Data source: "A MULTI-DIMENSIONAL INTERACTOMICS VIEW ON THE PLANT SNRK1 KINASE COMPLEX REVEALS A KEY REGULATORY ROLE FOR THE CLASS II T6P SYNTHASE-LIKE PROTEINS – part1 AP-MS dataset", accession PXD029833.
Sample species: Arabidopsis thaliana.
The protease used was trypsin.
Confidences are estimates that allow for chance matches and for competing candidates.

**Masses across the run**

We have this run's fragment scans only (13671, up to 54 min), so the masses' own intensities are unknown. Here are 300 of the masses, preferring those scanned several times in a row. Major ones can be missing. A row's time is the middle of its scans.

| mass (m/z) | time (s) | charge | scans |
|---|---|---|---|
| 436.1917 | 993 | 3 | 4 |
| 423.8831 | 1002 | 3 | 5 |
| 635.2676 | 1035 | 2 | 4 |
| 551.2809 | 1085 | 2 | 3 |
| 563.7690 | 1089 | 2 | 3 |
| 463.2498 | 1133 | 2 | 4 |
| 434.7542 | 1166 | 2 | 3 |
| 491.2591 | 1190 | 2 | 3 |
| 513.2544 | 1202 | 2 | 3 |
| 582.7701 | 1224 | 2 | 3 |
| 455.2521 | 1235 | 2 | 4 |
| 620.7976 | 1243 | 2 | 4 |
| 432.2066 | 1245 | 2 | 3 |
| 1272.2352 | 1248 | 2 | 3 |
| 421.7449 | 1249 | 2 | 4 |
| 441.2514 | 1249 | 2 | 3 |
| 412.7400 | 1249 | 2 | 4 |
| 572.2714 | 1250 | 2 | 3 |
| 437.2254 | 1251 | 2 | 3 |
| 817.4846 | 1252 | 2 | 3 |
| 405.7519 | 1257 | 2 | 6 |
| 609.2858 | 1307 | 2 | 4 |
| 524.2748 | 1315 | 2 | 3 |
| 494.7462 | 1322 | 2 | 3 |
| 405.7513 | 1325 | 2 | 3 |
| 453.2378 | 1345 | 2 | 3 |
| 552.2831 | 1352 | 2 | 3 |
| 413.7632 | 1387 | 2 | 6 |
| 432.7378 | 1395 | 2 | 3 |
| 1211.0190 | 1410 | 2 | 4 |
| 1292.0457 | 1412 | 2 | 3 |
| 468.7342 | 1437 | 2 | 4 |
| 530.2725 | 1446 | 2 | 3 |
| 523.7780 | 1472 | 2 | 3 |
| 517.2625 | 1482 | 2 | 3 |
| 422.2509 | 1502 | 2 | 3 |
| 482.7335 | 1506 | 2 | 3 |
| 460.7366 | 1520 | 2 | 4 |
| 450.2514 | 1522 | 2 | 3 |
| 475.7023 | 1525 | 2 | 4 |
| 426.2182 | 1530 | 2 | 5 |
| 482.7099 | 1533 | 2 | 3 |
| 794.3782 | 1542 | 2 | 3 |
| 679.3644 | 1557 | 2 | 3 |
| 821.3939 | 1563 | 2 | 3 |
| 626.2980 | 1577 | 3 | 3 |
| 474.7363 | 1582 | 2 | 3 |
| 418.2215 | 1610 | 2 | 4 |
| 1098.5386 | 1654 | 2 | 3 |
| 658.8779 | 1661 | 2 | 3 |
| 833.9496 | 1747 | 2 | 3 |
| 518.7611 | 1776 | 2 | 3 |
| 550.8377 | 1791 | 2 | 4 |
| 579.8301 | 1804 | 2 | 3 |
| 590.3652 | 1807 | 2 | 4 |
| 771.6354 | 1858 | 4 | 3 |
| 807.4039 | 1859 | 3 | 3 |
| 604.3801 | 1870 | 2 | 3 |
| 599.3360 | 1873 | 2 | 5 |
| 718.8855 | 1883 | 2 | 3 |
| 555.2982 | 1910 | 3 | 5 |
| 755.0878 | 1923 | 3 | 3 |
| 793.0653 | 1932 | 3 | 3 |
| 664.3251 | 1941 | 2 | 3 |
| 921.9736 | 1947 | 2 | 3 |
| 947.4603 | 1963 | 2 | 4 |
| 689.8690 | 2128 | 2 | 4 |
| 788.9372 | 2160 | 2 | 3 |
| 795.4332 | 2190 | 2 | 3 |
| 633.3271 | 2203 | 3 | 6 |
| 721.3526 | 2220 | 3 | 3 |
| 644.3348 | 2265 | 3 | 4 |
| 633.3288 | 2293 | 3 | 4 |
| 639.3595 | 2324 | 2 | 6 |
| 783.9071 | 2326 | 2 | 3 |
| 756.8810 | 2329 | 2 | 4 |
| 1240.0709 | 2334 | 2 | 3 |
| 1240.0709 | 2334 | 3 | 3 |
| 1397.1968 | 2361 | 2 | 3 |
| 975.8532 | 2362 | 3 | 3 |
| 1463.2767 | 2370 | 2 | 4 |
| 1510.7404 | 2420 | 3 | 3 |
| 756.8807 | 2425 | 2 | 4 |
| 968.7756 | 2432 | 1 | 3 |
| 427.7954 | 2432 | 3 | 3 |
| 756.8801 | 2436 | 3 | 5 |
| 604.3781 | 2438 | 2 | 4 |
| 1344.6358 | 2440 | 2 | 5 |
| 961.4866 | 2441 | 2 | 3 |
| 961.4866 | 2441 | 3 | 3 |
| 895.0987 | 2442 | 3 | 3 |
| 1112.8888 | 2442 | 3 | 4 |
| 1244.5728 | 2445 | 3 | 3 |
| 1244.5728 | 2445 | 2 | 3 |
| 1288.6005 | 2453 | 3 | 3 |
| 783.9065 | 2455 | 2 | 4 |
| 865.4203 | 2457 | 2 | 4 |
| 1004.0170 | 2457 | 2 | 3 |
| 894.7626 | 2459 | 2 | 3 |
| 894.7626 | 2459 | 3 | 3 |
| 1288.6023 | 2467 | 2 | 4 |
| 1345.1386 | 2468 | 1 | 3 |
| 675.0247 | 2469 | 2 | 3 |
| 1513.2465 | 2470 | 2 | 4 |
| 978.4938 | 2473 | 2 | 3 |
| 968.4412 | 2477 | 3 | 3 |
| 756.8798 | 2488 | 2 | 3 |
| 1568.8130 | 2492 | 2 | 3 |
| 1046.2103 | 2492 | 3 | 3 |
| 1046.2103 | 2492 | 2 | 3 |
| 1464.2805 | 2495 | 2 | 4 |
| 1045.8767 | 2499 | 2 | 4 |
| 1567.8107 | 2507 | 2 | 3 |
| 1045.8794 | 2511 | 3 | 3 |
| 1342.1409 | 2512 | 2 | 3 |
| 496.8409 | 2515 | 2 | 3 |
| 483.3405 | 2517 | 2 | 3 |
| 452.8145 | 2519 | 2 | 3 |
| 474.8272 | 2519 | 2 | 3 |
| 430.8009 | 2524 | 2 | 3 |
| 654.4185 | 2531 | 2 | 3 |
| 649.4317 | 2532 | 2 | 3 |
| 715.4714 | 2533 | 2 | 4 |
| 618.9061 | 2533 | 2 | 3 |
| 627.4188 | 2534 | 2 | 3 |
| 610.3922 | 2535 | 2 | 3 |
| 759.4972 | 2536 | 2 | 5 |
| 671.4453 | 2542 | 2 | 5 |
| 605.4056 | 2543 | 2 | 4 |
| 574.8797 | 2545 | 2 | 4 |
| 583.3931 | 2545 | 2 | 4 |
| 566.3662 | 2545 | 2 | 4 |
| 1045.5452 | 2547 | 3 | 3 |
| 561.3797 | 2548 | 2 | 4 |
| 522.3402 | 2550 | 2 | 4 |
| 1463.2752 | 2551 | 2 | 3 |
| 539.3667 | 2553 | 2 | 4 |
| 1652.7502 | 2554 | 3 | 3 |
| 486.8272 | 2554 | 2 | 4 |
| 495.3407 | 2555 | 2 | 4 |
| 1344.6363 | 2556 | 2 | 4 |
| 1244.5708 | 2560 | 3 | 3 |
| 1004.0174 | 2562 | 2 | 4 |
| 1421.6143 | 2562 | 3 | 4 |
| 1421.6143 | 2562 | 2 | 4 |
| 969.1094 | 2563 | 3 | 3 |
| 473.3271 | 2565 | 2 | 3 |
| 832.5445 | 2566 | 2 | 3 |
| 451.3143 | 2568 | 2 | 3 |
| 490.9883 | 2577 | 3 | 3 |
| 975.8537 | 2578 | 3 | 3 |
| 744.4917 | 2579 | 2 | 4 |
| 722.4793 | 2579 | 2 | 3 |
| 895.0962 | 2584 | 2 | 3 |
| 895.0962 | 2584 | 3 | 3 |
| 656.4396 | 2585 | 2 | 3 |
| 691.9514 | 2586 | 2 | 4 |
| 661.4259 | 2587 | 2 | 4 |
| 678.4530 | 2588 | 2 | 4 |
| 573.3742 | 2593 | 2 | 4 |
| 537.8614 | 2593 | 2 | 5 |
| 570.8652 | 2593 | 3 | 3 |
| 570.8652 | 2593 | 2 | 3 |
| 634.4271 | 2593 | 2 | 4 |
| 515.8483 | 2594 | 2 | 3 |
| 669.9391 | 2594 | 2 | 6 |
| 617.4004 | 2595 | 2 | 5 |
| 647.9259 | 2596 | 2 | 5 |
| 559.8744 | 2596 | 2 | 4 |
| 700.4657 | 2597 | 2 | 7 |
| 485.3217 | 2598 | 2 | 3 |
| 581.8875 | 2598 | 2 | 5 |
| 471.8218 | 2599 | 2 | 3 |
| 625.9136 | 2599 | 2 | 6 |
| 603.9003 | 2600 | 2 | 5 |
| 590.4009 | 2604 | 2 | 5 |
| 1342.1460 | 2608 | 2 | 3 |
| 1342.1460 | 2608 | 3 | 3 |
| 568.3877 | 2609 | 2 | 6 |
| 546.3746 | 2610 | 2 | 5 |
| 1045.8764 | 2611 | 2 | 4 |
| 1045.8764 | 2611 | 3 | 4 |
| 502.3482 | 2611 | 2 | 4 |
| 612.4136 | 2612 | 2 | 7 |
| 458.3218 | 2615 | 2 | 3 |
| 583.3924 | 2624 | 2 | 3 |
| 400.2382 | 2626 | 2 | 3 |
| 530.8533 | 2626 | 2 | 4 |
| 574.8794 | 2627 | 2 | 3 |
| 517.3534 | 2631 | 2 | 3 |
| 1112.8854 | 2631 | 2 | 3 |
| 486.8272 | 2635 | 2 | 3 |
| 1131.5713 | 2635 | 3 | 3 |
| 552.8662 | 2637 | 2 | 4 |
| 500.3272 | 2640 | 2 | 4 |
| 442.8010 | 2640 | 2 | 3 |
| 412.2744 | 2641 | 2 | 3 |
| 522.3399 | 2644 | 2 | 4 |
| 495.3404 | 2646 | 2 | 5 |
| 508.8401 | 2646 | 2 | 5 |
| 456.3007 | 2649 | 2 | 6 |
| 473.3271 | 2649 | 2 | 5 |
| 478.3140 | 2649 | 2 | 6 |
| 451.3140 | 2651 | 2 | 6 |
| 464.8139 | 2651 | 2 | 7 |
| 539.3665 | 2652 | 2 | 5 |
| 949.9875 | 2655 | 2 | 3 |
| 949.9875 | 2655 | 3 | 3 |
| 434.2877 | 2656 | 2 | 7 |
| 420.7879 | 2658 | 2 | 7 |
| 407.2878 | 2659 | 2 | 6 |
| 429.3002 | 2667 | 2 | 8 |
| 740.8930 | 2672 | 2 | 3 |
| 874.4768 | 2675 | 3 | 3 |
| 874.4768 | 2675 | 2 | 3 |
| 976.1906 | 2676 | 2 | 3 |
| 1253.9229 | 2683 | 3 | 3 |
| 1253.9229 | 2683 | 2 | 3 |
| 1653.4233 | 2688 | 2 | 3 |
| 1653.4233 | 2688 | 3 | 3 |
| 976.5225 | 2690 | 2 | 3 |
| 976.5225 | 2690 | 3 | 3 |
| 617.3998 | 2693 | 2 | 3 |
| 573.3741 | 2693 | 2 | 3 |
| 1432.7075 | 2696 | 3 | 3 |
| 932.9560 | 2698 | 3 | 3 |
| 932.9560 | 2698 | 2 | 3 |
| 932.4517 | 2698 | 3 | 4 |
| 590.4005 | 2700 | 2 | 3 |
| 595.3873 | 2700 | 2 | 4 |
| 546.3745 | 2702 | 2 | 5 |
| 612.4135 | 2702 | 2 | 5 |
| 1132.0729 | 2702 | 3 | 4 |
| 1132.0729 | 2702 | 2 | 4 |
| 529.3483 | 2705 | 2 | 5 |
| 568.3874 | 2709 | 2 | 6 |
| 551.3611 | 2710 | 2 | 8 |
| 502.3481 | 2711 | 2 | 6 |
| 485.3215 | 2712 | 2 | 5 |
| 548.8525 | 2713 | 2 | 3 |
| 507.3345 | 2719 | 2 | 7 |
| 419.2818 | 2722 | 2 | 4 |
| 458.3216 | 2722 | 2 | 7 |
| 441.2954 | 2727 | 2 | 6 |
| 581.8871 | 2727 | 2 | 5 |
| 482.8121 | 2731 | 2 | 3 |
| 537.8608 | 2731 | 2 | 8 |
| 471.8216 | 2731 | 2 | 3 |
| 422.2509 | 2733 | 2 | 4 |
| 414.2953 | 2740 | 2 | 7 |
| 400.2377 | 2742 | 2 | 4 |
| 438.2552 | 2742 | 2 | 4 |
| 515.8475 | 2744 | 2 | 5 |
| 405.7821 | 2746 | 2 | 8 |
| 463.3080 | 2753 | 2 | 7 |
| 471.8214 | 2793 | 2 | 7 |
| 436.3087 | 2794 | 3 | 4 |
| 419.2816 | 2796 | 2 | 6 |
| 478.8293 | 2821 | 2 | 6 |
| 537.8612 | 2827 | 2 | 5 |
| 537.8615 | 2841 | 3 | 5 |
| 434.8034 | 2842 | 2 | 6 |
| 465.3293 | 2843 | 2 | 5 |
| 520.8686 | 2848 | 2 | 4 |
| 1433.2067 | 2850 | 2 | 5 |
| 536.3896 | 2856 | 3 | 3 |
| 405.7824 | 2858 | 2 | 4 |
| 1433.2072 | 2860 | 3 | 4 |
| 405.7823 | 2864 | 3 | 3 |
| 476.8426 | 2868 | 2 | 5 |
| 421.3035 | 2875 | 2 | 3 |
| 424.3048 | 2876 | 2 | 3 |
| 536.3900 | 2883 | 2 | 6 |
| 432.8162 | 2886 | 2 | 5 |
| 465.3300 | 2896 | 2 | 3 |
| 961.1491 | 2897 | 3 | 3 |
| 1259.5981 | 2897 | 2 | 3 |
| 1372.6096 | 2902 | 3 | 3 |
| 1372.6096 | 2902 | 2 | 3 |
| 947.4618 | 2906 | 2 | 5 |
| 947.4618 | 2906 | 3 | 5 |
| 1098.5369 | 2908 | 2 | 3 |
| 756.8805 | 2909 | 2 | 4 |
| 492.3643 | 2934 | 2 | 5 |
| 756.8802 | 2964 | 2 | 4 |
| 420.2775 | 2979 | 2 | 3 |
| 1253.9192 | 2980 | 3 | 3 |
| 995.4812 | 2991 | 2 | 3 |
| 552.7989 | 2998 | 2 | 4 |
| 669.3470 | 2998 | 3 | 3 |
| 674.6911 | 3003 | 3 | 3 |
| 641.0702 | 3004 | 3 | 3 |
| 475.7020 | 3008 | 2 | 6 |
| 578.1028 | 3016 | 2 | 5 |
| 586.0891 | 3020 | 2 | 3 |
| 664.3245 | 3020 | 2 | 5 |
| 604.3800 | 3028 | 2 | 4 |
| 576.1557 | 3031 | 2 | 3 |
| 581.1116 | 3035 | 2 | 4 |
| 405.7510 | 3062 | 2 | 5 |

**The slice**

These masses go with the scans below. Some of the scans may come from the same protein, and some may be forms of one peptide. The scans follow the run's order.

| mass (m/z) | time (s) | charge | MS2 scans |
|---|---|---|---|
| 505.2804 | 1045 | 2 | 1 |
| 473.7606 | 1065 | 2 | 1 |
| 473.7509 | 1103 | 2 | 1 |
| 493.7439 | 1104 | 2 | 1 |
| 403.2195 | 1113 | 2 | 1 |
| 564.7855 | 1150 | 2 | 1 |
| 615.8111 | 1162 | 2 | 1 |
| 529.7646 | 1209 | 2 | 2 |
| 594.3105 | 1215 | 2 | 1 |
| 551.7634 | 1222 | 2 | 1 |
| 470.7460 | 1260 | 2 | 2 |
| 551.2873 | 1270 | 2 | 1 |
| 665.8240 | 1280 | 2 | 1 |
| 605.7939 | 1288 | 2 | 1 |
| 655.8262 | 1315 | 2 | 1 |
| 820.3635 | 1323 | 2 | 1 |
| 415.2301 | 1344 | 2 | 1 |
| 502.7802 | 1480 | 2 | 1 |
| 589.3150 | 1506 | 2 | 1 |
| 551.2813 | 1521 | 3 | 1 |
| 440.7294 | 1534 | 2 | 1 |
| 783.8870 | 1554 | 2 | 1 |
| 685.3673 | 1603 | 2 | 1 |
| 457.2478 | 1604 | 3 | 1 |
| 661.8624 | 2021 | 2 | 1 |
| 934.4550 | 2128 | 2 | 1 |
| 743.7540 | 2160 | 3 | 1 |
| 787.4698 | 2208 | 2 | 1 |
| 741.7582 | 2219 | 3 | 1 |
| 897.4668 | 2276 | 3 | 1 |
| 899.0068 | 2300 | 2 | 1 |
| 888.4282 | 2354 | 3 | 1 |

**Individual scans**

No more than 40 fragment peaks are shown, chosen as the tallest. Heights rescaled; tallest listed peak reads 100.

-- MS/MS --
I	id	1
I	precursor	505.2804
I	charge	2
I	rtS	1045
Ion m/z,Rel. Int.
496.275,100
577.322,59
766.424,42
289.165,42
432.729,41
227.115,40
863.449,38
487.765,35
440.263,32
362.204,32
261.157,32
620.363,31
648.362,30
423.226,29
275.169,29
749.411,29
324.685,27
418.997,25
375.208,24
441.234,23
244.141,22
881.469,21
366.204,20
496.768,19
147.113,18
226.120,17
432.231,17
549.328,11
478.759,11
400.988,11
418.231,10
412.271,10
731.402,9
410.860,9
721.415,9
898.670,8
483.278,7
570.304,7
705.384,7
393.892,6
Fragment assignments: y1 at 147.113, y2 at 261.157, y3 at 362.204, y5 at 570.304, y7 at 766.424, b2 at 244.141, b4 at 440.263, b5 at 577.322, b5 2+ at 289.165, b6 at 648.362, b6 2+ at 324.685, b7 at 749.411, b7 2+ at 375.208, b8 at 863.449, b8 2+ at 432.231, b2-NH3 at 227.115, b7-H2O at 731.402, b7-H2O 2+ at 366.204, b8-H2O 2+ at 423.226, a4 at 412.271, a5 at 549.328, a6 at 620.363, a7 at 721.415, precursor-H2O 2+ at 496.275, precursor-NH3 2+ at 496.768
First choice: SRPVHATNK
Confidence: 99%
Source protein: Protein PAF1 homolog (VIP2, F4HQA1)

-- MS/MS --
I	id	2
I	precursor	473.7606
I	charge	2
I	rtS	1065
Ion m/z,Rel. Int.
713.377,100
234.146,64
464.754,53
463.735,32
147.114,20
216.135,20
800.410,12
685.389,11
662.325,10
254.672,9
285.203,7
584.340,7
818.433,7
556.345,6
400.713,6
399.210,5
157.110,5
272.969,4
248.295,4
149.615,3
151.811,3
Fragment assignments: y1 at 147.114, y2 at 234.146, y6 at 662.325, b2 at 285.203, b5 at 584.340, b6 at 713.377, b7 at 800.410, b7 2+ at 400.713, y2-H2O at 216.135, a5 at 556.345, a6 at 685.389, precursor-H2O 2+ at 464.754
First choice: RKPMAESK
Confidence: 95%
Source protein: U5 small nuclear ribonucleoprotein TSSC4 (At5g13970, A0A5S9Y4B0)

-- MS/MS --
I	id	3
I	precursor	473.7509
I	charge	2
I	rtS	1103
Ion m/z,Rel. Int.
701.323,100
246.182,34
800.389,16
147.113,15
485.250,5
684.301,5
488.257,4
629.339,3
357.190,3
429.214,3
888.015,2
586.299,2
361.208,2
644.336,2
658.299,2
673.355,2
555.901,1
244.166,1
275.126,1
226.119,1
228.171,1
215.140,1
Fragment assignments: y1 at 147.113, y2 at 246.182, y3 at 361.208, b3 at 357.190, b4 at 485.250, b5 at 586.299, b6 at 701.323, b7 at 800.389, y2-H2O at 228.171, b6-NH3 at 684.301
First choice: RAEQTDVK
Confidence: 99%
Source protein: Low temperature viability protein (C24_LOCUS15236, A0A5S9XJE9)

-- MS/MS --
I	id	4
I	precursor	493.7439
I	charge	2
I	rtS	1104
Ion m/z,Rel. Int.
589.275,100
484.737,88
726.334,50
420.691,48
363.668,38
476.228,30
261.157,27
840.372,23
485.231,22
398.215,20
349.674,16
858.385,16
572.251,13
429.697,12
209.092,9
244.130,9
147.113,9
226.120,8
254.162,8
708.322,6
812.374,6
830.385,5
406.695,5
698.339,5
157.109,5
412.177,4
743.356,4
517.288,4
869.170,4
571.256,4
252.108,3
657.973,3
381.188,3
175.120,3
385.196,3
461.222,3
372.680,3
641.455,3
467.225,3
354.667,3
Fragment assignments: y1 at 147.113, y2 at 261.157, y3 at 398.215, y7 at 830.385, b2 at 254.162, b5 at 589.275, b6 at 726.334, b6 2+ at 363.668, b7 at 840.372, b7 2+ at 420.691, y2-NH3 at 244.130, y3-NH3 at 381.188, y7-H2O at 812.374, b5-NH3 at 572.251, b6-H2O at 708.322, b6-H2O 2+ at 354.667, b7-NH3 2+ at 412.177, a6 at 698.339, precursor-H2O 2+ at 484.737, precursor-NH3 2+ at 485.231, HN internal at 252.108
First choice: RPGYDHNK
Confidence: 99%
Source protein: Putative cellulose synthase-like protein D6 (CSLD6, Q9FVR3) (or a close relative)

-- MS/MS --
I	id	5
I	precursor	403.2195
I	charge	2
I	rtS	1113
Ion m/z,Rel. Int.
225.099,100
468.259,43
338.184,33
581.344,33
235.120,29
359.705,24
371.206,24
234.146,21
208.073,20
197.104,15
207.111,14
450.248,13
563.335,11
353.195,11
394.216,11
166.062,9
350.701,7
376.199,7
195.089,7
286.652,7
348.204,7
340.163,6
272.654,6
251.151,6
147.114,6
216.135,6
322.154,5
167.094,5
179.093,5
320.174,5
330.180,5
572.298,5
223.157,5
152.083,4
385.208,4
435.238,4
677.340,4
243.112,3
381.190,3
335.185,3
Fragment assignments: y1 at 147.114, y2 at 234.146, y3 at 371.206, y4 at 468.259, y5 at 581.344, y6 2+ at 359.705, b2 at 225.099, b3 at 338.184, b4 at 435.238, b5 at 572.298, b5 2+ at 286.652, y2-H2O at 216.135, y3-H2O at 353.195, y4-H2O at 450.248, y5-H2O at 563.335, y6-H2O 2+ at 350.701, b3-H2O at 320.174, a2 at 197.104, precursor-H2O 2+ at 394.216, HL-CO internal at 223.157, PH internal at 235.120, HL internal at 251.151, PHS internal at 322.154, HLP internal at 348.204
First choice: SHLPHSK
Confidence: 99%
Source protein: Protein PAF1 homolog (VIP2, F4HQA1)

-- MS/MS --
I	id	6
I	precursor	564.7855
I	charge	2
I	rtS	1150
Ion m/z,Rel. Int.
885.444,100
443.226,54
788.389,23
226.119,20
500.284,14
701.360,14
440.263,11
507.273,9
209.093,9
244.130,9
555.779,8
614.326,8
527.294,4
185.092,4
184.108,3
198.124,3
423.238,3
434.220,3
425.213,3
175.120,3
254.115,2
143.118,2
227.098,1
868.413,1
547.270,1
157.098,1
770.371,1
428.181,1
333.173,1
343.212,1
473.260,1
Fragment assignments: y1 at 175.120, y3 at 343.212, y4 at 440.263, y5 at 527.294, y6 at 614.326, y7 at 701.360, y8 at 788.389, y9 at 885.444, y9 2+ at 443.226, y10 2+ at 507.273, b2 at 244.130, y4-NH3 at 423.238, y9-NH3 at 868.413, y9-H2O 2+ at 434.220, b2-H2O at 226.119, precursor-H2O 2+ at 555.779, PS-CO internal at 157.098, PS internal at 185.092
First choice: DKPSSSSPPAR
Confidence: 99%
Source protein: DEAD-box ATP-dependent RNA helicase 39 (RH39, Q56X76)

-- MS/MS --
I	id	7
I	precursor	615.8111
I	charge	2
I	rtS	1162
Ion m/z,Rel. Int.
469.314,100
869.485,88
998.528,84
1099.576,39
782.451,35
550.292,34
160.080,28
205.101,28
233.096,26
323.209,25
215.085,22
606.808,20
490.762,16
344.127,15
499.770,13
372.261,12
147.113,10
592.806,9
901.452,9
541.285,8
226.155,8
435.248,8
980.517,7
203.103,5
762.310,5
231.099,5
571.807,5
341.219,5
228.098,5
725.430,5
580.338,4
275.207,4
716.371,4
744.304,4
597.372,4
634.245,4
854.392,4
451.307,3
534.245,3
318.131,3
Fragment assignments: y1 at 147.113, y2 at 275.207, y3 at 372.261, y4 at 469.314, y5 at 597.372, y6 at 725.430, y7 at 782.451, y8 at 869.485, y8 2+ at 435.248, y9 at 998.528, y9 2+ at 499.770, y10 at 1099.576, y10 2+ at 550.292, b2 at 233.096, b6 at 634.245, b7 at 762.310, y9-H2O at 980.517, y9-H2O 2+ at 490.762, y10-H2O 2+ at 541.285, b2-H2O at 215.085, b3-H2O at 344.127, b7-H2O at 744.304, b10-NH3 2+ at 534.245, a2 at 205.101, precursor-H2O 2+ at 606.808, TE-CO internal at 203.103, PK internal at 226.155, TE internal at 231.099, TES internal at 318.131, PPK internal at 323.209
First choice: MTESGQQPPKK
Confidence: 99%
Source protein: hypothetical protein (AT9943_LOCUS15160, A0A7G2EYF9)

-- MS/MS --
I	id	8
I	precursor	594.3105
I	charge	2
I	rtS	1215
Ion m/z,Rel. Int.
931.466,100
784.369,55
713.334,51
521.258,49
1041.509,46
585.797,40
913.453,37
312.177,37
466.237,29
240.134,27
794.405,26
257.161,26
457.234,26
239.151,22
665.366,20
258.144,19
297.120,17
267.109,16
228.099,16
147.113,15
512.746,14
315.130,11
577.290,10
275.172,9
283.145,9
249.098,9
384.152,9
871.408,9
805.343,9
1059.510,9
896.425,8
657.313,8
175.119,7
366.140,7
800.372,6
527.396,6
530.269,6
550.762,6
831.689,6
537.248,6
Fragment assignments: y1 at 147.113, y2 at 275.172, y5 at 665.366, y6 at 794.405, y7 at 931.466, y7 2+ at 466.237, y8 2+ at 530.269, b2 at 257.161, b6 at 800.372, b7 at 913.453, b7 2+ at 457.234, b8 at 1041.509, b8 2+ at 521.258, y2-NH3 at 258.144, b2-H2O at 239.151, b2-NH3 at 240.134, b7-NH3 at 896.425, b8-NH3 2+ at 512.746, precursor-NH3 2+ at 585.797, HE-H2O internal at 249.098, HE internal at 267.109
First choice: KQHEYNLQK
Confidence: 99%
Source protein: At2g45860 (At2g45860, O80833)

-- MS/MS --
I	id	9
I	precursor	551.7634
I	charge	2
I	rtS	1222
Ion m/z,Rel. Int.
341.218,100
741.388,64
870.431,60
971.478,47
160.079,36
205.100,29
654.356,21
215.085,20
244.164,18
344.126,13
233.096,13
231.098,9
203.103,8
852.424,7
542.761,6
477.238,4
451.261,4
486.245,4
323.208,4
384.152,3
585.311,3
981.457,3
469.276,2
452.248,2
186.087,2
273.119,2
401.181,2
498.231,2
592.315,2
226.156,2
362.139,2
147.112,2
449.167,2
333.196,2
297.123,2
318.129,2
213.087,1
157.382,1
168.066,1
Compared with scan 7, the neutral mass is about 128.10 Da lighter. Shared peaks include that scan's b2 and y1. Shifted by that mass: that scan's y3 to 244.164 (y2 here), y4 to 341.218 (y3 here), y5 to 469.276 (y4 here), y7 to 654.356 (y6 here), y8 to 741.388 (y7 here).
Fragment assignments: y1 at 147.112, y2 at 244.164, y3 at 341.218, y4 at 469.276, y6 at 654.356, y7 at 741.388, y8 at 870.431, y9 at 971.478, y9 2+ at 486.245, b2 at 233.096, b3 at 362.139, b4 at 449.167, y2-H2O at 226.156, y3-H2O at 323.208, y4-NH3 at 452.248, y8-H2O at 852.424, y9-H2O 2+ at 477.238, b2-H2O at 215.085, b3-H2O at 344.126, a2 at 205.100, precursor-H2O 2+ at 542.761, GQ internal at 186.087, TE-CO internal at 203.103, TE-H2O internal at 213.087, TE internal at 231.098, SGQ internal at 273.119, TES internal at 318.129, SGQQ internal at 401.181
First choice: MTESGQQPPK
Confidence: 99%
Source protein: hypothetical protein (AT9943_LOCUS15160, A0A7G2EYF9)

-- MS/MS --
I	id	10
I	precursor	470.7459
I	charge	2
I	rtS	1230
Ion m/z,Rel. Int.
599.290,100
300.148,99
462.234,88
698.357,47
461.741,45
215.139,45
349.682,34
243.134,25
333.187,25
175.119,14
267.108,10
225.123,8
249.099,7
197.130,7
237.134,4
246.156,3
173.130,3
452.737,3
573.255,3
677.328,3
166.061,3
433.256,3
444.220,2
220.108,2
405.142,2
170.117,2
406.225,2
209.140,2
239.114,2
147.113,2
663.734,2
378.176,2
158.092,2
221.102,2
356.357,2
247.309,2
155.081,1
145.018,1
Fragment assignments: y1 at 175.119, y2 at 246.156, y3 at 333.187, y4 at 462.234, y5 at 599.290, y5 2+ at 300.148, y6 at 698.357, y6 2+ at 349.682, y7 2+ at 406.225, b2 at 243.134, y1-NH3 at 158.092, y4-H2O at 444.220, b2-H2O at 225.123, b6-H2O at 677.328, a2 at 215.139, precursor-H2O 2+ at 461.741, VH-CO internal at 209.140, VH internal at 237.134, HE-CO internal at 239.114, HE-H2O internal at 249.099, HE internal at 267.108
First choice: ELVHESAR
Confidence: 99%
Source protein: RanBP2-type domain-containing protein (At1g48570, A0A178W414)

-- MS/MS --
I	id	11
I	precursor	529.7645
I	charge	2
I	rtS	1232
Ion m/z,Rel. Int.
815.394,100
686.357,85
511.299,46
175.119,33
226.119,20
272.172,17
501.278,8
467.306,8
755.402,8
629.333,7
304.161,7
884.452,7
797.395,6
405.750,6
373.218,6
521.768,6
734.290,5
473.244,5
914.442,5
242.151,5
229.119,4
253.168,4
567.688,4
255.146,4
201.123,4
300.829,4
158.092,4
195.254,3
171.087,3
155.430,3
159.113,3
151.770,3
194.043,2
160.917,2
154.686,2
Fragment assignments: y1 at 175.119, y2 at 272.172, y3 at 373.218, y4 at 501.278, y5 at 629.333, y6 at 686.357, y7 at 815.394, y1-NH3 at 158.092, y2-NH3 at 255.146, y7-H2O at 797.395, b3-H2O at 226.119, VE-CO internal at 201.123, VE internal at 229.119
First choice: GSVEGQQTPR
Confidence: 99%
Source protein: E3 ubiquitin-protein ligase RING1-like (At3g19950, Q8LPN7)

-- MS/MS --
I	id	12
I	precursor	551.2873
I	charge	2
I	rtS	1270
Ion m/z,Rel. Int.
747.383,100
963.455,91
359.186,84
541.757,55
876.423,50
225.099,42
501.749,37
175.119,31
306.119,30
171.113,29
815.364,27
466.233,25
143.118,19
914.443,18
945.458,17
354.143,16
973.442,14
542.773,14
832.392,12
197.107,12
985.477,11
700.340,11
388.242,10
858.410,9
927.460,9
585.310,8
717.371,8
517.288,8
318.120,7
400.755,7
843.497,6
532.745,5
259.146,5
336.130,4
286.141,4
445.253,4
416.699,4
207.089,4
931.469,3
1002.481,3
Fragment assignments: y1 at 175.119, y3 at 388.242, y4 at 517.288, y6 at 717.371, y6 2+ at 359.186, y7 at 832.392, y7 2+ at 416.699, y8 at 931.469, y8 2+ at 466.233, y9 2+ at 501.749, b2 at 171.113, b9 at 927.460, y6-NH3 at 700.340, y7-NH3 at 815.364, y8-NH3 at 914.443, y9-NH3 at 985.477, a2 at 143.118, precursor-NH3 2+ at 542.773, AVD internal at 286.141
First choice: VAVDAEEGRR
Confidence: 99%
Source protein: Importin subunit alpha-2 (IMPA2, F4JL11) (or a close relative)

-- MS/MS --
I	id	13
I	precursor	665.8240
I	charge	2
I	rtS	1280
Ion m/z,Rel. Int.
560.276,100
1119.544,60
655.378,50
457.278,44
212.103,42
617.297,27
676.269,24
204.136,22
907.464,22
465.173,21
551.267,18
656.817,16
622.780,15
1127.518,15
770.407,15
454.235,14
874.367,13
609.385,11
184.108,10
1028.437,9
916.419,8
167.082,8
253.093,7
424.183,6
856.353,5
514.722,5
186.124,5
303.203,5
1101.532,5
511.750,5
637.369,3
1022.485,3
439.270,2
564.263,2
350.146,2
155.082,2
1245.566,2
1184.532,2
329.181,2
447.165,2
Fragment assignments: nothing assigned
First choice: no peptide assigned

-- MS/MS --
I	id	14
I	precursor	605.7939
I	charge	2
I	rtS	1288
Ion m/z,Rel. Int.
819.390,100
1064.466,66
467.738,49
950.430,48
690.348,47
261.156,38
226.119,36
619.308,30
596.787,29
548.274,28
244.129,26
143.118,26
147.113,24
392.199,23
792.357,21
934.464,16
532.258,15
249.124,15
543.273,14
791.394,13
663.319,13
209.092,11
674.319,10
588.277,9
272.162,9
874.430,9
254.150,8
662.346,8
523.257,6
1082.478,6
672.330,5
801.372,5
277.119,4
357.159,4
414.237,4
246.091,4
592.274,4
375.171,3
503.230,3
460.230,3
Fragment assignments: y1 at 147.113, y2 at 261.156, y3 at 392.199, y5 at 592.274, y6 at 663.319, y7 at 792.357, y8 at 934.464, y8 2+ at 467.738, y9 2+ at 532.258, b2 at 277.119, b4 at 548.274, b5 at 619.308, b6 at 690.348, b7 at 819.390, b8 at 950.430, b9 at 1064.466, y2-NH3 at 244.129, y3-NH3 at 375.171, y4-H2O at 503.230, y9-H2O 2+ at 523.257, b6-H2O at 672.330, b7-H2O at 801.372, a2 at 249.124, a7 at 791.394, precursor-H2O 2+ at 596.787, MN internal at 246.091, EK[Methyl]-H2O internal at 254.150, EK[Methyl] internal at 272.162, K[Methyl]EAA internal at 414.237
First choice: FEK[Methyl]EAAEMNK
Confidence: 90%
Source protein: Elongation factor 1-alpha 1 (A1, P0DH99)

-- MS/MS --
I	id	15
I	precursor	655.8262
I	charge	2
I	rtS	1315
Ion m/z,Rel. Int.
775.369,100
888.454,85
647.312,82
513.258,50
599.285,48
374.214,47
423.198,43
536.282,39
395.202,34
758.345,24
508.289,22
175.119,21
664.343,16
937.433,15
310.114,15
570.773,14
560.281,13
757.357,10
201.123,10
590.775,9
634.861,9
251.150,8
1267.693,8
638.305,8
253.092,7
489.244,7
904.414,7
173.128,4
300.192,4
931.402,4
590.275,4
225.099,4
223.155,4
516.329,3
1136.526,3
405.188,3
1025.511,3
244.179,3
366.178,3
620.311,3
Fragment assignments: y1 at 175.119, y3 at 374.214, y4 at 489.244, y5 at 560.281, y6 at 647.312, y7 at 775.369, y8 at 888.454, y9 at 1025.511, y9 2+ at 513.258, y10 2+ at 570.773, y11 2+ at 599.285, b4 at 423.198, b5 at 536.282, b6 at 664.343, b9 at 937.433, b11 at 1136.526, y7-H2O at 757.357, y7-NH3 at 758.345, y11-H2O 2+ at 590.275, y11-NH3 2+ at 590.775, b4-H2O at 405.188, a4 at 395.202, a5 at 508.289, HL-CO internal at 223.155, DH-CO internal at 225.099, HL internal at 251.150, DH internal at 253.092, GDH internal at 310.114, DHL internal at 366.178
First choice: IGDHLQSADAQR
Confidence: 99%
Source protein: Exocyst complex component SEC10b (SEC10b, X5JB51) (or a close relative)

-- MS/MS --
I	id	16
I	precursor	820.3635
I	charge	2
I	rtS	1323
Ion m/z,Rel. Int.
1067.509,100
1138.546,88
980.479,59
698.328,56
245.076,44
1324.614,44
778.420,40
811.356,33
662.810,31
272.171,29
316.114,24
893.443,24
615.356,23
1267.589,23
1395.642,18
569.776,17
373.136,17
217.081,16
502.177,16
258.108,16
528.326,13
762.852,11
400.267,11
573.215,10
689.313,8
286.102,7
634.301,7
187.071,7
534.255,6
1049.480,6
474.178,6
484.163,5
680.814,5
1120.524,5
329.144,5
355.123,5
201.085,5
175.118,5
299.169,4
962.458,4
Fragment assignments: y1 at 175.118, y2 at 272.171, y3 at 400.267, y5 at 528.326, y6 at 615.356, y7 at 778.420, y8 at 893.443, y9 at 980.479, y10 at 1067.509, y10 2+ at 534.255, y11 at 1138.546, y11 2+ at 569.776, y12 at 1267.589, y12 2+ at 634.301, y13 at 1324.614, y13 2+ at 662.810, y14 at 1395.642, y14 2+ at 698.328, y15 2+ at 762.852, b2 at 245.076, b3 at 316.114, b4 at 373.136, b5 at 502.177, b6 at 573.215, b4-H2O at 355.123, b5-H2O at 484.163, a2 at 217.081, precursor-H2O 2+ at 811.356, GE internal at 187.071, EA internal at 201.085, EAG internal at 258.108, AGEA internal at 329.144
First choice: DEAGEASSDYSGAKPR
Confidence: 99%
Source protein: hypothetical protein (AT9943_LOCUS15160, A0A7G2EYF9)

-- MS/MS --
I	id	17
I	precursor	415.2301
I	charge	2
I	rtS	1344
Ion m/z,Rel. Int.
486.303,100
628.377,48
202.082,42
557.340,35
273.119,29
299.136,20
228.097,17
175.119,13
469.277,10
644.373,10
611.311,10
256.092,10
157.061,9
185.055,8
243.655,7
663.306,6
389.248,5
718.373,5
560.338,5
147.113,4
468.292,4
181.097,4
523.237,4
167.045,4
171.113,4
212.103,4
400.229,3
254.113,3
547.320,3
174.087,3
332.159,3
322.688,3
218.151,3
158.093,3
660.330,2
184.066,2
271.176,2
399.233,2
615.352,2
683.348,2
Fragment assignments: y1 at 175.119, y3 at 389.248, y4 at 486.303, y4 2+ at 243.655, y5 at 557.340, y6 at 628.377, b2 at 202.082, b3 at 273.119, y1-NH3 at 158.093, y2-NH3 at 271.176, y4-H2O at 468.292, y4-NH3 at 469.277, b2-NH3 at 185.055, b3-NH3 at 256.092, a2 at 174.087
First choice: SNAAPTLR
Confidence: 99%
Source protein: hypothetical protein (AT9943_LOCUS15160, A0A7G2EYF9)

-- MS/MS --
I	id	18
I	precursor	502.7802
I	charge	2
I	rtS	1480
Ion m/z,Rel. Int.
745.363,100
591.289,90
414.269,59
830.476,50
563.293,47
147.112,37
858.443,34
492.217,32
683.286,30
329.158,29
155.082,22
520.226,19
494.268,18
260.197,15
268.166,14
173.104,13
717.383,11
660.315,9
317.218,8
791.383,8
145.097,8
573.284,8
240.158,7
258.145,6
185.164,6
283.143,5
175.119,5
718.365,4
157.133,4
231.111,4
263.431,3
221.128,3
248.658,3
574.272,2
Fragment assignments: y1 at 147.112, y2 at 260.197, y3 at 317.218, y4 at 414.269, b3 at 329.158, b4 at 492.217, b5 at 591.289, b7 at 745.363, b8 at 858.443, y5-NH3 2+ at 248.658, b5-H2O at 573.284, b5-NH3 at 574.272, a5 at 563.293, precursor-NH3 2+ at 494.268, PG internal at 155.082, PGL internal at 268.166
First choice: RGDYVPGLK
Confidence: 99%
Source protein: Pyruvate dehydrogenase E1 component subunit alpha-2, mitochondrial (IAR4, Q8H1Y0) (or a close relative)

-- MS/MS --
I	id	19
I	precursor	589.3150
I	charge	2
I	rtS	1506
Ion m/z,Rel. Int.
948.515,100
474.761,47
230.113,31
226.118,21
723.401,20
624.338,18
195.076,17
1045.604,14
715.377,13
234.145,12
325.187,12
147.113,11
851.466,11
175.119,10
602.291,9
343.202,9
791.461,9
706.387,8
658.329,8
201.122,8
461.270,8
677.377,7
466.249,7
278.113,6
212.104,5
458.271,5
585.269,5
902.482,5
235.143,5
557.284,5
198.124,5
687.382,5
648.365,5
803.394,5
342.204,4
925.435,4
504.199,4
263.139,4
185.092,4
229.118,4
Fragment assignments: y1 at 147.113, y2 at 234.145, y4 at 461.270, y5 at 624.338, y6 at 723.401, y7 at 851.466, y8 at 948.515, y8 2+ at 474.761, b2 at 230.113, y6-NH3 at 706.387, y8-NH3 2+ at 466.249, b2-H2O at 212.104, QP-CO internal at 198.124, IS internal at 201.122, QP internal at 226.118, VY-CO internal at 235.143, VY internal at 263.139, YN internal at 278.113, PQV internal at 325.187, PQVYN internal at 602.291, PQVYNI internal at 715.377
First choice: TQPQVYNISK
Confidence: 99%
Source protein: Protein HAIKU1 (IKU1, O82170)

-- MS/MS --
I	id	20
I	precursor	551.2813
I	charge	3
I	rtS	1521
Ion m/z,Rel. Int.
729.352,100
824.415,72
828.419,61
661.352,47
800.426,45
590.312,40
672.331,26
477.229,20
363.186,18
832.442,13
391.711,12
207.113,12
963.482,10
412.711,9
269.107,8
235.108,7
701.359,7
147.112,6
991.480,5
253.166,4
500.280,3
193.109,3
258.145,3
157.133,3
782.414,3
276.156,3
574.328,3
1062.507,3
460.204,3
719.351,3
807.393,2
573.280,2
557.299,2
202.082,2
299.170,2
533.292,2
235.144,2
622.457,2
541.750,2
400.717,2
Fragment assignments: nothing assigned
First choice: not identified

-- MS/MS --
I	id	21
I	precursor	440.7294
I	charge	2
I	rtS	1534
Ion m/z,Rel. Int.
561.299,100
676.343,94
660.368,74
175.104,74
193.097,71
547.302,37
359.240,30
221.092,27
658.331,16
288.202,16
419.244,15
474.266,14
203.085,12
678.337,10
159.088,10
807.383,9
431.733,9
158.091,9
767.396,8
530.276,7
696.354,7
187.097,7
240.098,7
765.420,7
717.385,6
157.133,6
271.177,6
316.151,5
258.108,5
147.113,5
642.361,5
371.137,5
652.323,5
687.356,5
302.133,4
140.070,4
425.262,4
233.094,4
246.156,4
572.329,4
Fragment assignments: y2 at 246.156, y3 at 359.240, y4 at 474.266, y5 at 561.299, y6 at 660.368, b2 at 221.092, y1-NH3 at 158.091, y6-H2O at 642.361, a2 at 193.097, VSD internal at 302.133, SDL internal at 316.151
First choice: GYVSDLAR
Confidence: 90%

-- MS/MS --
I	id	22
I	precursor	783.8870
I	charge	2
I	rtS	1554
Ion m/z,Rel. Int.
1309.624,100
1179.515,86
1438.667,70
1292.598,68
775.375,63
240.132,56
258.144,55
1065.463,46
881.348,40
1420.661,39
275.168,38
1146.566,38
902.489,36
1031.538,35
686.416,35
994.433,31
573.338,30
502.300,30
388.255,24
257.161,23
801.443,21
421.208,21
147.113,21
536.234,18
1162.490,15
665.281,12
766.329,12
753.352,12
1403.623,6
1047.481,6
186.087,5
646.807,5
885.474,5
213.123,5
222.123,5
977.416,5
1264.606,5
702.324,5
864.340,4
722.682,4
Fragment assignments: y1 at 147.113, y2 at 275.168, y3 at 388.255, y4 at 502.300, y5 at 573.338, y6 at 686.416, y7 at 801.443, y8 at 902.489, y9 at 1031.538, y10 at 1146.566, y11 at 1309.624, y12 at 1438.667, b2 at 258.144, b3 at 421.208, b4 at 536.234, b5 at 665.281, b6 at 766.329, b7 at 881.348, b8 at 994.433, b9 at 1065.463, b10 at 1179.515, b11 at 1292.598, b11 2+ at 646.807, b12 at 1420.661, y2-H2O at 257.161, y8-NH3 at 885.474, b2-H2O at 240.132, b7-NH3 at 864.340, b8-NH3 at 977.416, b10-NH3 at 1162.490, b12-NH3 at 1403.623, b12-NH3 2+ at 702.324, a11 at 1264.606, precursor-NH3 2+ at 775.375, AN internal at 186.087
First choice: KEYDETDLANIQK
Confidence: 99%
Source protein: F9L1.21 protein (At1g15270, Q9XI42)

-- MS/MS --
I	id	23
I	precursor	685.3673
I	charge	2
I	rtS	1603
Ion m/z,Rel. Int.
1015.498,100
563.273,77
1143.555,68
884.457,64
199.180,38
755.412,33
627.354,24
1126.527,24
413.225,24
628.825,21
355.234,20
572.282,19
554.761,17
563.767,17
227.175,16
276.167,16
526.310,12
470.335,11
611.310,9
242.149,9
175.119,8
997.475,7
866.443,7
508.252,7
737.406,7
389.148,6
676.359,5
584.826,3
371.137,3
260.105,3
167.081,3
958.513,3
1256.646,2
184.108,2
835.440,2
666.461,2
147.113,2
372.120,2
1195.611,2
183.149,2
Fragment assignments: y1 at 175.119, y2 at 276.167, y3 at 413.225, y4 at 526.310, y5 at 627.354, y6 at 755.412, y7 at 884.457, y8 at 1015.498, y8 2+ at 508.252, y9 at 1143.555, y9 2+ at 572.282, y10 at 1256.646, y10 2+ at 628.825, b2 at 227.175, b3 at 355.234, b10 at 1195.611, y6-H2O at 737.406, y7-H2O at 866.443, y9-NH3 at 1126.527, y9-H2O 2+ at 563.273, y9-NH3 2+ at 563.767, a2 at 199.180, precursor-H2O 2+ at 676.359, LQ internal at 242.149, QM internal at 260.105, QME-H2O internal at 371.137, QME internal at 389.148
First choice: LLQMEQTLHTR
Confidence: 99%
Source protein: Chaperone protein ClpC2, chloroplastic (CLPC2, Q9SXJ7)

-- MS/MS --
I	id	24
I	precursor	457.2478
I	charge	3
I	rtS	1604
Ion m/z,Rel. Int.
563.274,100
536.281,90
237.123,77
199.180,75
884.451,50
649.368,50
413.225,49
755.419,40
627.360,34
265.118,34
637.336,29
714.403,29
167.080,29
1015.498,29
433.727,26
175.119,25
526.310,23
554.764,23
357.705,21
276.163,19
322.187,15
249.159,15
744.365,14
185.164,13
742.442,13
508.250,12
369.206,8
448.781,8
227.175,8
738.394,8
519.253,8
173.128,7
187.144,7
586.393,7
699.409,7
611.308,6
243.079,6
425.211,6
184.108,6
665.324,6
The same neutral mass as scan 23, at another charge and at about the same time. The peaks in common include that scan's y2, y3, y4, y5, y6, y7, y8 and y8 2+.
Fragment assignments: y1 at 175.119, y2 at 276.163, y3 at 413.225, y4 at 526.310, y5 at 627.360, y6 at 755.419, y7 at 884.451, y8 at 1015.498, y8 2+ at 508.250, b2 at 227.175, y6-NH3 at 738.394, y6-H2O 2+ at 369.206, y7-H2O 2+ at 433.727, y9-H2O 2+ at 563.274, a2 at 199.180
First choice: LLQMEQTLHTR
Confidence: 99%
Source protein: Chaperone protein ClpC2, chloroplastic (CLPC2, Q9SXJ7)

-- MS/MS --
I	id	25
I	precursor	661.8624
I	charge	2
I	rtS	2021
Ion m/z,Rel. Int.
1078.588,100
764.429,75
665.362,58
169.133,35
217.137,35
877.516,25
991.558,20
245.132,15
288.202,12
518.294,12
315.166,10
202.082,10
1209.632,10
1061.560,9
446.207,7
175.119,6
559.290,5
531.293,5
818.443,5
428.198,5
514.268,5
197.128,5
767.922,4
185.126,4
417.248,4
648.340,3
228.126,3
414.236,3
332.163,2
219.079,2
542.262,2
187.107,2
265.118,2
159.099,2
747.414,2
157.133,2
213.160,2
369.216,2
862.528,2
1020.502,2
Fragment assignments: y1 at 175.119, y2 at 288.202, y3 at 417.248, y4 at 518.294, y5 at 665.362, y6 at 764.429, y7 at 877.516, y8 at 991.558, y9 at 1078.588, y10 at 1209.632, b2 at 245.132, b3 at 332.163, b4 at 446.207, b5 at 559.290, y5-NH3 at 648.340, y9-NH3 at 1061.560, b4-H2O at 428.198, b5-NH3 at 542.262, a2 at 217.137, a5 at 531.293, SN internal at 202.082, LV internal at 213.160, MS internal at 219.079, SNL internal at 315.166, SNLV internal at 414.236
First choice: LMSNLVFTELR
Confidence: 99%
Source protein: Expressed protein (At2g36930, Q9SJL4)

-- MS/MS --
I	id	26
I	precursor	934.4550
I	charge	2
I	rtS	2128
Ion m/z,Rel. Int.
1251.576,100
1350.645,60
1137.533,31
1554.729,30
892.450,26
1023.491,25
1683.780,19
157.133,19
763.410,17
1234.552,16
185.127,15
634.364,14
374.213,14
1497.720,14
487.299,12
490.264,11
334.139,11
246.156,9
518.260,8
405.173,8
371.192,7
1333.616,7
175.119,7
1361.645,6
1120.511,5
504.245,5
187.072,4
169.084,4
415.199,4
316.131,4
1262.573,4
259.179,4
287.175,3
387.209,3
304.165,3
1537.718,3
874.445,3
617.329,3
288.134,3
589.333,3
Fragment assignments: y1 at 175.119, y2 at 246.156, y3 at 374.213, y4 at 487.299, y5 at 634.364, y6 at 763.410, y7 at 892.450, y8 at 1023.491, y9 at 1137.533, y10 at 1251.576, y11 at 1350.645, y12 at 1497.720, y13 at 1554.729, y14 at 1683.780, b2 at 185.127, b4 at 371.192, b5 at 518.260, b6 at 617.329, y7-H2O at 874.445, y9-NH3 at 1120.511, y11-NH3 at 1333.616, y13-NH3 at 1537.718, a2 at 157.133, a5 at 490.264, a6 at 589.333, EG internal at 187.072, GFV internal at 304.165, EGF-H2O internal at 316.131, EGF internal at 334.139
First choice: AIEGFVNNMEEFLQAR
Confidence: 99%
Source protein: Cyclin-H1-1 (CYCH1-1, Q8W5S1)

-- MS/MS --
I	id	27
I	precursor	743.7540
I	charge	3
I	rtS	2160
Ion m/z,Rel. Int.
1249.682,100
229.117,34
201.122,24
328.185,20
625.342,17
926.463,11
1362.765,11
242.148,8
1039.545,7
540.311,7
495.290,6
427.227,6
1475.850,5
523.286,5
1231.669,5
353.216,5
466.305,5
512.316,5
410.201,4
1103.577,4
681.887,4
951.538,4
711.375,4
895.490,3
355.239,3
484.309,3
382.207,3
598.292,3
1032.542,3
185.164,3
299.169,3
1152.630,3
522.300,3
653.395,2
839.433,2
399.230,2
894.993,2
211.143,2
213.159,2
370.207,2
Fragment assignments: y5 at 598.292, y6 at 711.375, y7 at 839.433, y8 at 926.463, y9 at 1039.545, y10 at 1152.630, y11 at 1249.682, y11 2+ at 625.342, y12 at 1362.765, y12 2+ at 681.887, y13 at 1475.850, y17 2+ at 894.993, y18 2+ at 951.538, b2 at 229.117, b3 at 328.185, y11-H2O at 1231.669, a2 at 201.122, LV-CO internal at 185.164, IP internal at 211.143, LV internal at 213.159, QL internal at 242.148, LGQ internal at 299.169, QGAL internal at 370.207, y17 2+ 13C at 895.490
First choice: DLVLGQGALIPLLSQLNEHAK
Confidence: 90%
Source protein: Importin subunit alpha-2 (IMPA2, F4JL11)

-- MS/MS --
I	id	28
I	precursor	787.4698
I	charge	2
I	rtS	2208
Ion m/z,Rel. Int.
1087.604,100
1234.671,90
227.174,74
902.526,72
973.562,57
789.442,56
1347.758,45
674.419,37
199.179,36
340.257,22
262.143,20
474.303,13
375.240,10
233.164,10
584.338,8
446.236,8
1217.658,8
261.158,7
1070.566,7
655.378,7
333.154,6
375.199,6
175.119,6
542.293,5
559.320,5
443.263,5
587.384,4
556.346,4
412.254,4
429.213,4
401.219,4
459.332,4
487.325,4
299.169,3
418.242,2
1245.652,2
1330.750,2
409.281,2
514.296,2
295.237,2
Fragment assignments: y1 at 175.119, y4 at 474.303, y5 at 587.384, y6 at 674.419, y7 at 789.442, y8 at 902.526, y9 at 973.562, y10 at 1087.604, y11 at 1234.671, y12 at 1347.758, b2 at 227.174, b3 at 340.257, b4 at 487.325, b5-NH3 at 584.338, b6-NH3 at 655.378, a2 at 199.179, a4 at 459.332, LF-CO internal at 233.164, LF internal at 261.158, NAL internal at 299.169, FNA internal at 333.154, LFN internal at 375.199, LFNA internal at 446.236
First choice: LLLFNALDSIVISR
Confidence: 99%
Source protein: RanBP2-type domain-containing protein (At1g48570, A0A178W414)

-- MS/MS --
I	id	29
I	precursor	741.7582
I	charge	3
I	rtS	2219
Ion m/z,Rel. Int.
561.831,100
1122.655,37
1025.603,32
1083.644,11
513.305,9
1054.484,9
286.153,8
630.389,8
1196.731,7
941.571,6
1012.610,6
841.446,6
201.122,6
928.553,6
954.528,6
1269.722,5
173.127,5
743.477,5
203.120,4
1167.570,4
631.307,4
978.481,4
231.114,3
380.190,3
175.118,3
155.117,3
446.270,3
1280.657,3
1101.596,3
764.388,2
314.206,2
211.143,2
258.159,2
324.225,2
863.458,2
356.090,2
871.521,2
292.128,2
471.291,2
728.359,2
Fragment assignments: y1 at 175.118, y4 at 446.270, y6 at 630.389, y7 at 743.477, y9 at 928.553, y10 at 1025.603, y10 2+ at 513.305, y11 at 1122.655, y11 2+ at 561.831, y12 at 1269.722, b2 at 231.114, b6 at 631.307, b7 at 728.359, b8 at 841.446, b9 at 954.528, b10 at 1101.596, a2 at 203.120, SL-CO internal at 173.127, SL internal at 201.122, PL internal at 211.143, PLL internal at 324.225, PPGQ internal at 380.190, PLLF internal at 471.291
First choice: VMLTDAPLLFPPGQLALASLR
Confidence: 99%
Source protein: Cyclin-H1-1 (CYCH1-1, Q8W5S1)

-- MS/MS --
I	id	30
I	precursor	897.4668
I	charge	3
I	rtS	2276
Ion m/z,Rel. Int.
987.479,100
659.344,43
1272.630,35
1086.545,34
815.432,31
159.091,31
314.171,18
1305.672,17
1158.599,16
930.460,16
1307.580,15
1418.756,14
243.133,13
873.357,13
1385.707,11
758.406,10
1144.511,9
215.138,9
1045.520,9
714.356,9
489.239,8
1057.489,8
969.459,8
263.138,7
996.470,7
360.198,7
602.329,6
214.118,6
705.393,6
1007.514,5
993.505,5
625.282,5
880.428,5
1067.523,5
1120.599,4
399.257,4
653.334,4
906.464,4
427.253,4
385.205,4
Fragment assignments: y3 at 360.198, y4 at 489.239, y5 at 602.329, y6 at 659.344, y7 at 758.406, y8 at 815.432, y9 at 930.460, y10 at 987.479, y11 at 1086.545, y12 at 1272.630, y13 at 1385.707, b2 at 243.133, b3 at 314.171, b4 at 427.253, b7 at 714.356, b10 at 1045.520, b11 at 1158.599, b12 at 1305.672, b13 at 1418.756, y10-H2O at 969.459, b9-H2O at 880.428, a2 at 215.138, a4 at 399.257, GVG internal at 214.118, EAIA internal at 385.205, PSFLFL internal at 705.393, W immonium at 159.091
First choice: IEAIADTPSFLFLWVGDGVGLEQGR
Confidence: 99%
Source protein: hypothetical protein (AT9943_LOCUS15160, A0A7G2EYF9)

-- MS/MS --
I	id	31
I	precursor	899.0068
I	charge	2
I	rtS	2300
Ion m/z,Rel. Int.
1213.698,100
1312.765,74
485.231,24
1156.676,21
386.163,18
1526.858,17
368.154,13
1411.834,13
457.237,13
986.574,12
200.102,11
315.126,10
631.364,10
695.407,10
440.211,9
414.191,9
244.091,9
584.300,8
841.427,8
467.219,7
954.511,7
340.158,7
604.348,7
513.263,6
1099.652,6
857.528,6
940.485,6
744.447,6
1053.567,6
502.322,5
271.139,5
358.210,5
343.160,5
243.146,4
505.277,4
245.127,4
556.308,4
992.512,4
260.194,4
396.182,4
Fragment assignments: y2 at 260.194, y4 at 502.322, y5 at 631.364, y6 at 744.447, y7 at 857.528, y8 at 986.574, y9 at 1099.652, y10 at 1156.676, y11 at 1213.698, y12 at 1312.765, y13 at 1411.834, y14 at 1526.858, b3 at 200.102, b4 at 271.139, b5 at 386.163, b6 at 485.231, b7 at 584.300, b5-H2O at 368.154, b6-H2O at 467.219, a6 at 457.237, a7 at 556.308, GAD internal at 244.091, AGAD internal at 315.126, GADV internal at 343.160
First choice: AAGADVVGGLELIEEILK
Confidence: 99%
Source protein: Large ribosomal subunit protein uL1c (AN1_LOCUS10774, A0A654F199)

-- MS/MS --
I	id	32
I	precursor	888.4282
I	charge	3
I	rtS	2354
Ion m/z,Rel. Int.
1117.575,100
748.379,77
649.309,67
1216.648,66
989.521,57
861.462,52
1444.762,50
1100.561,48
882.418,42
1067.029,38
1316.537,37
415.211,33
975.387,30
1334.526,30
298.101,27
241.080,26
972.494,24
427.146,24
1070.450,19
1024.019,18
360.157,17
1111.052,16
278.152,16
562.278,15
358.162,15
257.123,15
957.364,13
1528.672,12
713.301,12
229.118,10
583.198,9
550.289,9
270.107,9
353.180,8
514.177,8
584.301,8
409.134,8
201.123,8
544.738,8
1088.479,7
Fragment assignments: y2 at 278.152, y3 at 415.211, y4 at 562.278, y5 at 649.309, y6 at 748.379, y7 at 861.462, y8 at 989.521, y9 at 1117.575, y10 at 1216.648, y12 at 1444.762, y18 2+ at 1067.029, b9 at 975.387, b10 at 1088.479, b12 at 1334.526, y8-NH3 at 972.494, y9-NH3 at 1100.561, y9-H2O 2+ at 550.289, b3-NH3 at 298.101, b4-NH3 at 427.146, b5-NH3 at 514.177, b7-H2O at 713.301, b10-H2O at 1070.450, b12-H2O at 1316.537, b14-H2O at 1528.672, precursor-H2O 3+ at 882.418, SI internal at 201.123, DL internal at 229.118, QQ internal at 257.123, IED internal at 358.162, DLM internal at 360.157
First choice: QGEESSIEDLMDLVQQIVSFHMK
Confidence: 99%
Source protein: 26S proteasome non-ATPase regulatory subunit 2 homolog B (RPN1B, Q6XJG8)

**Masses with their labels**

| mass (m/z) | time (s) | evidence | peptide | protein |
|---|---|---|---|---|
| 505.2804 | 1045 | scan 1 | SRPVHATNK | VIP2 |
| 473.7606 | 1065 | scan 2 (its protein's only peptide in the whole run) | RKPMAESK | U5 small nuclear ribonucleoprotein TSSC4 (A0A5S9Y4B0) (rests on one peptide) |
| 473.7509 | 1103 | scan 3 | RAEQTDVK | Low temperature viability protein (A0A5S9XJE9) |
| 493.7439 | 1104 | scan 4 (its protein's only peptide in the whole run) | RPGYDHNK | CSLD6 (or a close relative) (rests on one peptide) |
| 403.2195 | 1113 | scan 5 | SHLPHSK | VIP2 |
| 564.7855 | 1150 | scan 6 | DKPSSSSPPAR | RH39 |
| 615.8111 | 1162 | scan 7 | MTESGQQPPKK | hypothetical protein (A0A7G2EYF9) |
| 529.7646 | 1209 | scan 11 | GSVEGQQTPR | At3g19950 |
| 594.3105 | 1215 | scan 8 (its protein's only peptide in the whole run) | KQHEYNLQK | At2g45860 (O80833) (rests on one peptide) |
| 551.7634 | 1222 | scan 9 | MTESGQQPPK | hypothetical protein (A0A7G2EYF9) |
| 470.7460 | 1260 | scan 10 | ELVHESAR | RanBP2-type domain-containing protein (A0A178W414) |
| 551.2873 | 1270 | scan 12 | VAVDAEEGRR | IMPA2 (or a close relative) |
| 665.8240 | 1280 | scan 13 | unknown | - |
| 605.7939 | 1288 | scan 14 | FEK[Methyl]EAAEMNK | A1 |
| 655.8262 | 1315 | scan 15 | IGDHLQSADAQR | SEC10b (or a close relative) |
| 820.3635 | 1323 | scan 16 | DEAGEASSDYSGAKPR | hypothetical protein (A0A7G2EYF9) |
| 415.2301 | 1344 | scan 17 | SNAAPTLR | hypothetical protein (A0A7G2EYF9) |
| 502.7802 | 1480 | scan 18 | RGDYVPGLK | IAR4 (or a close relative) |
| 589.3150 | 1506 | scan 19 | TQPQVYNISK | IKU1 |
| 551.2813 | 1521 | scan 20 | unknown | - |
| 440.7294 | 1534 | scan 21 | GYVSDLAR | - |
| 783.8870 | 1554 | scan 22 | KEYDETDLANIQK | F9L1.21 protein (Q9XI42) |
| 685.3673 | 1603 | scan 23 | LLQMEQTLHTR | CLPC2 |
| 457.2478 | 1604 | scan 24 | LLQMEQTLHTR | CLPC2 |
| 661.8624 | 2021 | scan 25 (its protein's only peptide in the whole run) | LMSNLVFTELR | Expressed protein (Q9SJL4) (rests on one peptide) |
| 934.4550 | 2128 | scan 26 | AIEGFVNNMEEFLQAR | CYCH1-1 |
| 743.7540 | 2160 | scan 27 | DLVLGQGALIPLLSQLNEHAK | IMPA2 |
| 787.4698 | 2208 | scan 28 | LLLFNALDSIVISR | RanBP2-type domain-containing protein (A0A178W414) |
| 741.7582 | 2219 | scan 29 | VMLTDAPLLFPPGQLALASLR | CYCH1-1 |
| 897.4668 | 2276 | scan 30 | IEAIADTPSFLFLWVGDGVGLEQGR | hypothetical protein (A0A7G2EYF9) |
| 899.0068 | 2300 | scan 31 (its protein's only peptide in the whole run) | AAGADVVGGLELIEEILK | Large ribosomal subunit protein uL1c (A0A654F199) (rests on one peptide) |
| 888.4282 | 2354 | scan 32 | QGEESSIEDLMDLVQQIVSFHMK | RPN1B |

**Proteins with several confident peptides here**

- Scans 1 and 5: 2 peptides of Protein PAF1 homolog (VIP2, F4HQA1). These scans cover residues 122-128 and 360-368 of its 589 residues.
- Scans 7, 9, 16, 17 and 30: 5 peptides of hypothetical protein (AT9943_LOCUS15160, A0A7G2EYF9). These scans cover residues 284-294, 326-341, 642-666 and 688-695 of its 931 residues.
- Scans 10 and 28: 2 peptides of RanBP2-type domain-containing protein (At1g48570, A0A178W414). These scans cover residues 182-195 and 203-210 of its 455 residues.
- Scans 12 and 27: 2 peptides of Importin subunit alpha-2 (IMPA2, F4JL11). These scans cover residues 18-27 and 199-219 of its 535 residues. 1 of the peptides could also come from a close relative.
- Scans 26 and 29: 2 peptides of Cyclin-H1-1 (CYCH1-1, Q8W5S1). These scans cover residues 180-195 and 216-236 of its 336 residues.